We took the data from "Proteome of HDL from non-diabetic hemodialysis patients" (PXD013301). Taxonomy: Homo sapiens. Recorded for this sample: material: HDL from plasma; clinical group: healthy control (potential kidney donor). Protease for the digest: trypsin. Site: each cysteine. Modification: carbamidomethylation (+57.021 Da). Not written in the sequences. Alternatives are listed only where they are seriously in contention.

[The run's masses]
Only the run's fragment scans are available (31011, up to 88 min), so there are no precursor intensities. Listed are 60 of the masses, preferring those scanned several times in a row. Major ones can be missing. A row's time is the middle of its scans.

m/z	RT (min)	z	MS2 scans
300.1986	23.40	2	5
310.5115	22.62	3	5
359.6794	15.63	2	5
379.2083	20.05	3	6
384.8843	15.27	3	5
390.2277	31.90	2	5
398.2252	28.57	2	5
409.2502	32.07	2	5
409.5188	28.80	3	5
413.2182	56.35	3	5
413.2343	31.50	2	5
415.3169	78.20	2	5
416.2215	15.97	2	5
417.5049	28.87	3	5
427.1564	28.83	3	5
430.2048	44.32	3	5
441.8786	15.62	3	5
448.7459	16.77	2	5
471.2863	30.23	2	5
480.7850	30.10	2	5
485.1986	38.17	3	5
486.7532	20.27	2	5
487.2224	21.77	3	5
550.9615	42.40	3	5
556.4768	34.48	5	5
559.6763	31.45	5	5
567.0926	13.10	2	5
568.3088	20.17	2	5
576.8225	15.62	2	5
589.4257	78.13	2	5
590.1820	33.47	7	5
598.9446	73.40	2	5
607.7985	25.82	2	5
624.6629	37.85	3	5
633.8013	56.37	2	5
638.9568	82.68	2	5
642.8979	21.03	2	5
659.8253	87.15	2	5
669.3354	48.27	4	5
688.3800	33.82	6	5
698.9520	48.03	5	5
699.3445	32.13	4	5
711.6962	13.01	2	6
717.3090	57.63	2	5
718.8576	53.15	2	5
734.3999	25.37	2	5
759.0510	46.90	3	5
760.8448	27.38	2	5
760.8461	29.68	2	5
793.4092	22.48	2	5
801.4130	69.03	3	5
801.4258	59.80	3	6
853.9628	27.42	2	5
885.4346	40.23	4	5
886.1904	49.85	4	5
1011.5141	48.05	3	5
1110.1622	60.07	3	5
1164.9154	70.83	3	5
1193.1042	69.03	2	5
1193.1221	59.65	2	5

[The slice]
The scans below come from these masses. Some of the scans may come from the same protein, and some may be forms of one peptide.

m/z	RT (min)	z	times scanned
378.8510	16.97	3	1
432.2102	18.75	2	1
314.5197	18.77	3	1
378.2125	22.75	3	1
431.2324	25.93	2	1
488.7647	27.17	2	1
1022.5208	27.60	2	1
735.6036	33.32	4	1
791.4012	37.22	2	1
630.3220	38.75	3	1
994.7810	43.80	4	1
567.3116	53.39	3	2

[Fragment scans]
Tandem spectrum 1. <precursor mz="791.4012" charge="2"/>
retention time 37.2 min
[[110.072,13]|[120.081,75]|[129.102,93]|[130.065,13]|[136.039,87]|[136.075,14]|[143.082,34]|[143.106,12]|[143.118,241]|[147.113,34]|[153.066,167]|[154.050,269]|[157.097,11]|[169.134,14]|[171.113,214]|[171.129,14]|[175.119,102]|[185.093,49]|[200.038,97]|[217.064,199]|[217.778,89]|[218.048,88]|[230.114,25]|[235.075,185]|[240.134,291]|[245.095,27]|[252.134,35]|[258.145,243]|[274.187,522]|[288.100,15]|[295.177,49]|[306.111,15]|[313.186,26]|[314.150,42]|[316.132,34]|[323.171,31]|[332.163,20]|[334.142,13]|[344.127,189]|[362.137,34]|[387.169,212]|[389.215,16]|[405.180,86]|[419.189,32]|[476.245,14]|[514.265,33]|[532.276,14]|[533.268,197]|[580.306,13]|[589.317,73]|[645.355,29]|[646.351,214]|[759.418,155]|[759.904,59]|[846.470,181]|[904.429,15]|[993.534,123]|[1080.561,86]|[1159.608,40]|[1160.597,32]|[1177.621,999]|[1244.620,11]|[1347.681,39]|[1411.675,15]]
Peak labels: y1 175.119; y2 274.187; y3 389.215; y4 476.245; y5 533.268; y6 646.351; y8 846.470; y9 993.534; y10 1080.561; y11 1177.621; y11²⁺ 589.317; y13 1411.675; b2 171.113; b3 258.145; b4 405.180; y10-NH3²⁺ 532.276; y11-H2O 1159.608; y11-NH3 1160.597; y11-H2O²⁺ 580.306; b3-H2O 240.134; b4-H2O 387.169; b13-CH4SO 1244.620; a2 143.118; internal-PS-CO 157.097; internal-PS 185.093; internal-SM[Oxidation]-H2O 217.064; internal-SM[Oxidation] 235.075; internal-M[Oxidation]P 245.095; internal-PSF-H2O 314.150; internal-VSM[Oxidation]-H2O 316.132; internal-PSF 332.163; internal-VSM[Oxidation] 334.142; internal-PSFS 419.189; imm(F) 120.081
Ranking:
  AVSM[Oxidation]PSFSILGSDVR - almost certain, 99%
Protein: Apolipoprotein B-100 (APOB, P04114)

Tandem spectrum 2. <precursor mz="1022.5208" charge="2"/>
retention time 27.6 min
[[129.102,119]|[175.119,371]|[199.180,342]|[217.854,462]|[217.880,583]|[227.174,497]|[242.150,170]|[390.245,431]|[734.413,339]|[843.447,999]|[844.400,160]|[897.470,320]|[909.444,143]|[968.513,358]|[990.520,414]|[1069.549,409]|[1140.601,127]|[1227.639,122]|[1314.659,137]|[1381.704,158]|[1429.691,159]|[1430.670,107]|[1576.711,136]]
Peak labels: y1 175.119; y3 390.245; y7 734.413; y8 897.470; y9 968.513; y10 1069.549; y11 1140.601; y12 1227.639; y13 1314.659; y14 1429.691; y15 1576.711; y17²⁺ 909.444; b2 227.174; a2 199.180; prec-CH4SO²⁺ 990.520; internal-LQ 242.150
Ranking:
  LLLQM[Oxidation]DSSATAYGSTVSKR - almost certain, 99%
Protein: Apolipoprotein B-100 (APOB, P04114)

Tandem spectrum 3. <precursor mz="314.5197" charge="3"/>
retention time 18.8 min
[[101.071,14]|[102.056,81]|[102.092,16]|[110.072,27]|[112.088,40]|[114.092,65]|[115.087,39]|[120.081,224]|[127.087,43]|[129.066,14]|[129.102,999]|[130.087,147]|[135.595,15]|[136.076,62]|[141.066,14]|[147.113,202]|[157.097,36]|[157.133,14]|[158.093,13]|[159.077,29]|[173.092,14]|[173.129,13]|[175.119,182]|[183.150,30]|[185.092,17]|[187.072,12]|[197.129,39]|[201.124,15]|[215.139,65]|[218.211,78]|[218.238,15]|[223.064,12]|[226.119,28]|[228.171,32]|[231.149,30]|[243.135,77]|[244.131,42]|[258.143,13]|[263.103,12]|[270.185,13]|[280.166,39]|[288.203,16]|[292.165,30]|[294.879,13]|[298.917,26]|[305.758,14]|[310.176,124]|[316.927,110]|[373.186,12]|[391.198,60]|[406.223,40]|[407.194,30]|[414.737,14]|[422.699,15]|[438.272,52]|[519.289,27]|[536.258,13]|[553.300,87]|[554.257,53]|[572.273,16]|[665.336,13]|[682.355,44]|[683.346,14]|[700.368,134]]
Peak labels: y1 147.113; y2 310.176; y3 438.272; y4 553.300; y5 700.368; y6²⁺ 414.737; y1-H2O 129.102; y1-NH3 130.087; y2-H2O 292.165; y5-H2O 682.355; y5-NH3 683.346; y6-NH3²⁺ 406.223; b4-NH3²⁺ 244.131; internal-KFD 391.198; internal-DKY 407.194; internal-KFDK 519.289; imm(F) 120.081; imm(Y) 136.076
Ranking:
  IKFDKYK - almost certain, 99%
Protein: Apolipoprotein B-100 (APOB, P04114)

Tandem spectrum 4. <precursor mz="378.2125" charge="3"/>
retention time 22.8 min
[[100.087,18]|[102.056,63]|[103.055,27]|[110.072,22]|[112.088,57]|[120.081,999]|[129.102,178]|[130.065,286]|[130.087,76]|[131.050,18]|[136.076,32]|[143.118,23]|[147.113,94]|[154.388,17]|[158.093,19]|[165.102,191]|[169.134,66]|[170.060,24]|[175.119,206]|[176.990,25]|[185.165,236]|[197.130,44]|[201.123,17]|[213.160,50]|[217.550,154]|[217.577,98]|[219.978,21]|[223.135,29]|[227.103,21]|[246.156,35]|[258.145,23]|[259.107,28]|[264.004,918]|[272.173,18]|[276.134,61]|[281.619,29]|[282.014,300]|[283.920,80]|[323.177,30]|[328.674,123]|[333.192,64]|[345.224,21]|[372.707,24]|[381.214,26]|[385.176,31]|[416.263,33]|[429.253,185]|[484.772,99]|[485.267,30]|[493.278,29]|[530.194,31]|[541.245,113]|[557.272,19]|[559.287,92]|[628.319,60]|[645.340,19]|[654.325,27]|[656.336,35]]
Peak labels: y1 175.119; y3²⁺ 223.135; y5 645.340; y5²⁺ 323.177; y6²⁺ 372.707; y7²⁺ 429.253; y8²⁺ 493.278; b2 276.134; y1-NH3 158.093; y4-NH3 557.272; y5-NH3 628.319; y8-NH3²⁺ 484.772; b2-NH3 259.107; imm(E) 102.056; imm(R-NH3) 112.088; imm(F) 120.081
Ranking:
  FQLVAENRR - almost certain, 99%
Protein: Inter-alpha-trypsin inhibitor heavy chain H2 (ITIH2, P19823)

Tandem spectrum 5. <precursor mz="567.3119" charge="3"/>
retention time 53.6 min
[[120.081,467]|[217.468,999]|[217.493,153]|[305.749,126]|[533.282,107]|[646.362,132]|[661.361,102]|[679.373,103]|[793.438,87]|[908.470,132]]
Peak labels: y4 533.282; y5 646.362; y6 793.438; y7 908.470; b6 679.373; b6-H2O 661.361; imm(F) 120.081
Ranking:
  HLIDSLIDFLNFPR - highly likely, 90%
Protein: Apolipoprotein B-100 (APOB, P04114)

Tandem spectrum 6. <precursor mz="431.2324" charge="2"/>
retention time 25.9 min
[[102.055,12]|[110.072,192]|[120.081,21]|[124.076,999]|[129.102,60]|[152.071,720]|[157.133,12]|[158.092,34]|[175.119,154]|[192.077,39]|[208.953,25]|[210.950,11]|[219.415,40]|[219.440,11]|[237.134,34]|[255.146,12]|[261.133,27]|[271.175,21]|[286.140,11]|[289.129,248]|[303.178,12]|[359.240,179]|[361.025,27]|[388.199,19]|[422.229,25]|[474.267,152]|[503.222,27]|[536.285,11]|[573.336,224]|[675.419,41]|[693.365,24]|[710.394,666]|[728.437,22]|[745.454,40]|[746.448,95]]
Peak labels: y1 175.119; y4 474.267; y5 573.336; b2 289.129; b3 388.199; y1-NH3 158.092; a2 261.133; prec-H2O²⁺ 422.229; imm(E) 102.055
Ranking:
  KCVLGER - less likely, 35%
Protein: Isoform 2 of DnaJ homolog subfamily C member 21 (DNAJC21, Q5F1R6-2), if the peptide is right

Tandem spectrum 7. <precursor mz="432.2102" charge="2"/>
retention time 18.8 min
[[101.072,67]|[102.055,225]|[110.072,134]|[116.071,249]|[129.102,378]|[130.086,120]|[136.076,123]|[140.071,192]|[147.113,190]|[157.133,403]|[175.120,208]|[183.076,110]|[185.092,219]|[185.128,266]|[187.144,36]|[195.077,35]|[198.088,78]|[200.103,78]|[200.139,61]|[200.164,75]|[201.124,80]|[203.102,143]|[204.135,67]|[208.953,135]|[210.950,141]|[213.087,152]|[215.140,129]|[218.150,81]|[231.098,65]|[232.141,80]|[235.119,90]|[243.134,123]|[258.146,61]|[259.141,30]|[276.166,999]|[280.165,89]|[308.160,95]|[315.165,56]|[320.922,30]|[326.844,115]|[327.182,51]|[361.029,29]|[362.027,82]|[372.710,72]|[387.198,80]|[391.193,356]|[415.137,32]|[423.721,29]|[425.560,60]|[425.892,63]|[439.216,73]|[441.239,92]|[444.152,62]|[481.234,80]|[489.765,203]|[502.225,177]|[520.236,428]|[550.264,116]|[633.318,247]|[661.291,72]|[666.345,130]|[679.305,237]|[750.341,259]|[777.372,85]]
Peak labels: y1 175.120; y2 276.166; y3 391.193; y4 520.236; y5 633.318; b2 231.098; y2-NH3 259.141; y4-H2O 502.225; y5-H2O²⁺ 308.160; b2-H2O 213.087; a1 102.055; a2 203.102
Ranking:
  ETLEDTR - almost certain, 98%
Protein: Apolipoprotein B-100 (APOB, P04114)

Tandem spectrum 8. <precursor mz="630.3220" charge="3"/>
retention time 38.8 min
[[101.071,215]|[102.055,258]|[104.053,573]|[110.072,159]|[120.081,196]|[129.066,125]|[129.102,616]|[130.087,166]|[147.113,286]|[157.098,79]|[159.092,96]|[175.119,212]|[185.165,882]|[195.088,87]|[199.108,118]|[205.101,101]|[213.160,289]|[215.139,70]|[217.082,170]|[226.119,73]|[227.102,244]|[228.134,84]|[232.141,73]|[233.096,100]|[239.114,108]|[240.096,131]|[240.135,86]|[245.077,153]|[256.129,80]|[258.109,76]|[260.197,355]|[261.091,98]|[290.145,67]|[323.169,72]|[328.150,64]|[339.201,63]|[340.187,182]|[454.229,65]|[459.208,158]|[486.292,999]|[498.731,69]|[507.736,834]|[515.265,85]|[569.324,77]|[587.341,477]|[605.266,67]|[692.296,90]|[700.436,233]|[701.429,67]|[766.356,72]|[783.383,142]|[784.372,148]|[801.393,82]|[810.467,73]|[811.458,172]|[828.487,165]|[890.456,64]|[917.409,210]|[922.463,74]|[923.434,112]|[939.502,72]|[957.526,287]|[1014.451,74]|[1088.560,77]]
Peak labels: y1 147.113; y2 260.197; y4 486.292; y5 587.341; y7 828.487; y8 957.526; y9 1088.560; b2 213.160; b5 515.265; b8 801.393; y1-H2O 129.102; y1-NH3 130.087; y5-H2O 569.324; y7-H2O 810.467; y7-NH3 811.458; b8-H2O 783.383; b8-NH3 784.372; a2 185.165; internal-TP 199.108; internal-TM-CO 205.101; internal-LT 215.139; internal-PE 227.102; internal-TM 233.096; internal-EQ-H2O 240.096; internal-EQ 258.109; internal-ME 261.091; internal-TPE 328.150; internal-PEL 340.187; imm(Q) 101.071; imm(E) 102.055; imm(M) 104.053
Ranking:
  VIGNMGQTMEQLTPELK - almost certain, 99%
Protein: Apolipoprotein B-100 (APOB, P04114)

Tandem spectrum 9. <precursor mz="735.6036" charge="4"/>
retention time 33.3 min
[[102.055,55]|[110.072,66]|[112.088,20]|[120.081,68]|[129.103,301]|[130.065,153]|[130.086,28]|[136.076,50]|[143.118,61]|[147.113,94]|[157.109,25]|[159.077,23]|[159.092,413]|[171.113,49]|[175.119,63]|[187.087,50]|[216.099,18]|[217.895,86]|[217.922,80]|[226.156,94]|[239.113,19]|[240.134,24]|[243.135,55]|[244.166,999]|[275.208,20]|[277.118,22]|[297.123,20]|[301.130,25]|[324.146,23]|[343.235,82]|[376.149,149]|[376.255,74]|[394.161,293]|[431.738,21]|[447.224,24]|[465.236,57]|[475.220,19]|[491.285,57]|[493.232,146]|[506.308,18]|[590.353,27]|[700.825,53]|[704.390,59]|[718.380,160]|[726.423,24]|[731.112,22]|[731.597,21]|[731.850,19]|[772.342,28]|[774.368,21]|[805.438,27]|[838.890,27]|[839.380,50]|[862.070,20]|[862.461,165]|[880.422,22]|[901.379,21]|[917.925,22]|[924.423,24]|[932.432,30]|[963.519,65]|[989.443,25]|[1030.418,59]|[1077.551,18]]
Peak labels: y1 147.113; y2 275.208; y3 376.255; y4 491.285; y5 590.353; y6 704.390; y7 805.438; y8 862.461; y8²⁺ 431.738; y9 963.519; y10 1077.551; b2 171.113; b6 772.342; b7 901.379; b8 1030.418; b11²⁺ 700.825; b12²⁺ 774.368; b13²⁺ 838.890; y1-H2O 129.103; y1-NH3 130.086; a2 143.118; prec-H2O⁴⁺ 731.112; imm(E) 102.055; imm(H) 110.072; imm(F) 120.081; imm(Y) 136.076; imm(W) 159.092
Ranking:
  VAWHYDEEKIEFEWNTGTNVDTKK - almost certain, 99%
Protein: Apolipoprotein B-100 (APOB, P04114)

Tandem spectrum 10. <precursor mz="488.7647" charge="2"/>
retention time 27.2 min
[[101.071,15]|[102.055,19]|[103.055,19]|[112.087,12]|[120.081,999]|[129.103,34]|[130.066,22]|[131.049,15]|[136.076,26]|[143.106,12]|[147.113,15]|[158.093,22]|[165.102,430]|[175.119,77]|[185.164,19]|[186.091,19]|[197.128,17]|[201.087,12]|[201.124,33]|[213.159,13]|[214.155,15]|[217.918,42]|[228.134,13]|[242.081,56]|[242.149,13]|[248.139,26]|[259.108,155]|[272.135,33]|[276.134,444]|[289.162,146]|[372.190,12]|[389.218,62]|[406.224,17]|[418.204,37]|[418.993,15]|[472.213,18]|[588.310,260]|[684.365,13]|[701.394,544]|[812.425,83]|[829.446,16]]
Peak labels: y1 175.119; y2 289.162; y3 418.204; y5 588.310; y6 701.394; y7 829.446; b2 276.134; b3 389.218; y1-NH3 158.093; y2-NH3 272.135; y4-NH3 472.213; y6-NH3 684.365; y7-NH3 812.425; y7-H2O²⁺ 406.224; b2-NH3 259.108; b3-NH3 372.190; a2 248.139; internal-LV-CO 185.164; internal-AE 201.087; internal-LV 213.159; internal-QL-CO 214.155; internal-QL 242.149; imm(Q) 101.071; imm(E) 102.055; imm(R-NH3) 112.087; imm(F) 120.081
Ranking:
  FQLVAENR - almost certain, 99%
Protein: Inter-alpha-trypsin inhibitor heavy chain H2 (ITIH2, P19823)

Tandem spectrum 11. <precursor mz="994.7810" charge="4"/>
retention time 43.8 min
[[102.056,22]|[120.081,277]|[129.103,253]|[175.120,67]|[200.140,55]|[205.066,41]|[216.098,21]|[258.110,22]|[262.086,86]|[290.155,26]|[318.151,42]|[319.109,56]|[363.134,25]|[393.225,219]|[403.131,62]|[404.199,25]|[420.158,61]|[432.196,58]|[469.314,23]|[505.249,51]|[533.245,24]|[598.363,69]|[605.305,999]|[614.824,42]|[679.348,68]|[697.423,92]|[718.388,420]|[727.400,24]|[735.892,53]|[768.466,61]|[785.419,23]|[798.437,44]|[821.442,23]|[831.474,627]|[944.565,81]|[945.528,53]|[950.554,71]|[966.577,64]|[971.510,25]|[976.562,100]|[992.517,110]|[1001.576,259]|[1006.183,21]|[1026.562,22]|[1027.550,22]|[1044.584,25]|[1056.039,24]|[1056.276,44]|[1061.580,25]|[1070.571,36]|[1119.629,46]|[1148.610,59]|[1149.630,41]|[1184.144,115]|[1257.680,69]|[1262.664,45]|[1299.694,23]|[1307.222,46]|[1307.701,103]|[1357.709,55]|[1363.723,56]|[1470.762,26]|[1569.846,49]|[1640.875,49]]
Peak labels: y1 175.120; y3 393.225; y5 605.305; y6 718.388; y7 831.474; y8 944.565; y9 1001.576; y10 1148.610; y11 1262.664; y12 1363.723; y19²⁺ 1056.039; b5 469.314; b6 598.363; b7 697.423; b8 768.466; b12²⁺ 614.824; b13²⁺ 679.348; b14 1470.762; b14²⁺ 735.892; b15 1569.846; b15²⁺ 785.419; b16 1640.875; b20²⁺ 1026.562; b22²⁺ 1119.629; b23²⁺ 1184.144; b24²⁺ 1257.680; b25²⁺ 1307.222; b26²⁺ 1357.709; b28³⁺ 992.517; b21-NH3²⁺ 1061.580; a3 200.140; internal-M[Oxidation]G 205.066; internal-TN 216.098; internal-NM[Oxidation] 262.086; internal-M[Oxidation]GI 318.151; internal-NM[Oxidation]G 319.109; internal-TNM[Oxidation] 363.134; internal-TNM[Oxidation]G 420.158; internal-VANM[Oxidation] 432.196; imm(E) 102.056; imm(F) 120.081
Ranking:
  AGVKLEVANM[Oxidation]QAELVAKPSVSVEFVTNM[Oxidation]GIIIPDFAR - almost certain, 99%
Protein: Apolipoprotein B-100 (APOB, P04114)

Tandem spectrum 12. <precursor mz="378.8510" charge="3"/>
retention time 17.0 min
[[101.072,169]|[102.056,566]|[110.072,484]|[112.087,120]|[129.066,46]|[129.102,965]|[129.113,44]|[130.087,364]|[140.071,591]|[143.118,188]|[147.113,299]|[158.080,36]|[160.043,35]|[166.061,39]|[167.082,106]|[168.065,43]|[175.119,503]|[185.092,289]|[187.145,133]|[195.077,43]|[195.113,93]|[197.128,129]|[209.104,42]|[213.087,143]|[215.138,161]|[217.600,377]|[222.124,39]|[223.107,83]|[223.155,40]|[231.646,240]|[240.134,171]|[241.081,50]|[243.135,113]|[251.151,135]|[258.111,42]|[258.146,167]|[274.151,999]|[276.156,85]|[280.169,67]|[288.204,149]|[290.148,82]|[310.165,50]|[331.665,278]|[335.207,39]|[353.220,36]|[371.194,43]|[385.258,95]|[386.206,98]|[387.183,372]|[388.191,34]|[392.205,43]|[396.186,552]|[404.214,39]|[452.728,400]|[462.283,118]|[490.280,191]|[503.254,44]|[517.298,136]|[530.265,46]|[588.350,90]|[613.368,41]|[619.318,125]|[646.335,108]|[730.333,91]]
Peak labels: y1 175.119; y2 290.148; y4²⁺ 274.151; y5²⁺ 331.665; y6²⁺ 396.186; y7²⁺ 452.728; y8²⁺ 503.254; y4-NH3 530.265; y6-H2O²⁺ 387.183; b2-H2O 213.087; a1 102.056; imm(R-NH3) 112.087; imm(R) 129.113
Ranking:
  ETLEDTRDR - almost certain, 99%
Protein: Apolipoprotein B-100 (APOB, P04114)

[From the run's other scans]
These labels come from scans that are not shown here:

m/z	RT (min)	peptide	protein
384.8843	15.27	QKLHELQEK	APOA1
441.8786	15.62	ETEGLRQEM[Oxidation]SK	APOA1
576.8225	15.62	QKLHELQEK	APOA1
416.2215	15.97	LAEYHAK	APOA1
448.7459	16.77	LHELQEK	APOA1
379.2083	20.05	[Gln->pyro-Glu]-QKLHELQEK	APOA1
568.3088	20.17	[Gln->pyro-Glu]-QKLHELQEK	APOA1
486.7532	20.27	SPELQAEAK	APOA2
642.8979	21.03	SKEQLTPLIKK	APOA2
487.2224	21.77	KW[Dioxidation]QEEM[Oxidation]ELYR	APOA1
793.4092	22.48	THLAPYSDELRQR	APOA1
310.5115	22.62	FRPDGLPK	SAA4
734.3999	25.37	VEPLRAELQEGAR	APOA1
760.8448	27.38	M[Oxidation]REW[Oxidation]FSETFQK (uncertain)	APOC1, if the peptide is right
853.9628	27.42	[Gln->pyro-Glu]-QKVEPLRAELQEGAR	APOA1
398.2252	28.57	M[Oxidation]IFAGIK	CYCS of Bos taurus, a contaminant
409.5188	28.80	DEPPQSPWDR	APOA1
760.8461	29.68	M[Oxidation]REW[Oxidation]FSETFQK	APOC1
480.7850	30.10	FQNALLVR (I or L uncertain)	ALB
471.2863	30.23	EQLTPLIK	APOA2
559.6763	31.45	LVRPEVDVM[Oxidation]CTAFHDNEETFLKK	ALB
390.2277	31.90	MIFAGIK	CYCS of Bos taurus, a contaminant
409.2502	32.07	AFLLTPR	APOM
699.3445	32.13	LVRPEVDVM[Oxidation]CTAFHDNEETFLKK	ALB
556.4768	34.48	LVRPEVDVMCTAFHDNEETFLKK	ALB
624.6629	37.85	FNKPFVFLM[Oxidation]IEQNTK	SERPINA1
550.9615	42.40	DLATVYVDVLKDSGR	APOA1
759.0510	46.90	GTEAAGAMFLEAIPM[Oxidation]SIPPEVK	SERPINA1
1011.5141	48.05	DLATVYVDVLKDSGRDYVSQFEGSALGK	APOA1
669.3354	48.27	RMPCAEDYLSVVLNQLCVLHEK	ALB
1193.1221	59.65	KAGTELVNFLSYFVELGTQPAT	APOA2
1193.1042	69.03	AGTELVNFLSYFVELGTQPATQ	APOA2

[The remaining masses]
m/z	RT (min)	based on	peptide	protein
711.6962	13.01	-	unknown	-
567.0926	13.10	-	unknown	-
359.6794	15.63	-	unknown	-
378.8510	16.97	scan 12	ETLEDTRDR	APOB
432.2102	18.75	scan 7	ETLEDTR	APOB
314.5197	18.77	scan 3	IKFDKYK	APOB
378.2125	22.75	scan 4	FQLVAENRR	ITIH2
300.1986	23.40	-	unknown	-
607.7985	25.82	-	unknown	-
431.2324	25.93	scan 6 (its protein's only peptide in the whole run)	KCVLGER (only a guess)	DNAJC21, if the peptide is right (rests on one peptide)
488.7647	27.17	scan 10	FQLVAENR	ITIH2
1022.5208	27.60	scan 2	LLLQM[Oxidation]DSSATAYGSTVSKR	APOB
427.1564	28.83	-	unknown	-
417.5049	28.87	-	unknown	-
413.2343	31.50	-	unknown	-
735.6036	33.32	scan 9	VAWHYDEEKIEFEWNTGTNVDTKK	APOB
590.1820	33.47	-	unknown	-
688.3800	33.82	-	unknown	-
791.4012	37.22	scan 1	AVSM[Oxidation]PSFSILGSDVR	APOB
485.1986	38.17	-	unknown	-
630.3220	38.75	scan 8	VIGNMGQTMEQLTPELK	APOB
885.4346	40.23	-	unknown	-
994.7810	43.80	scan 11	AGVKLEVANM[Oxidation]QAELVAKPSVSVEFVTNM[Oxidation]GIIIPDFAR	APOB
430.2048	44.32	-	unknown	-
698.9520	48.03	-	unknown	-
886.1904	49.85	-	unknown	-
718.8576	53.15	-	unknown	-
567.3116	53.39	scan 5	HLIDSLIDFLNFPR	APOB
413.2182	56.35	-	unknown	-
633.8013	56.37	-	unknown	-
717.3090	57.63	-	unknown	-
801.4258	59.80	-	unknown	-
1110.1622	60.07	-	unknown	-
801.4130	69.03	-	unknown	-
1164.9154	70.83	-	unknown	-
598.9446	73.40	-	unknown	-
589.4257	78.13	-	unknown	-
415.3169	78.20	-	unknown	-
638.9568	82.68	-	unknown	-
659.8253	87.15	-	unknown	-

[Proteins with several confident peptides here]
- Scans 1, 2, 3, 5, 7, 8, 9, 11 and 12: 9 peptides of Apolipoprotein B-100 (APOB, P04114). These scans cover residues 491-507, 860-896, 1146-1188, 2514-2522, 3228-3234, 3277-3291 and 4188-4201 of its 4563 residues.
- Scans 4 and 10: 2 peptides of Inter-alpha-trypsin inhibitor heavy chain H2 (ITIH2, P19823). These scans cover residues 43-51 of its 946 residues.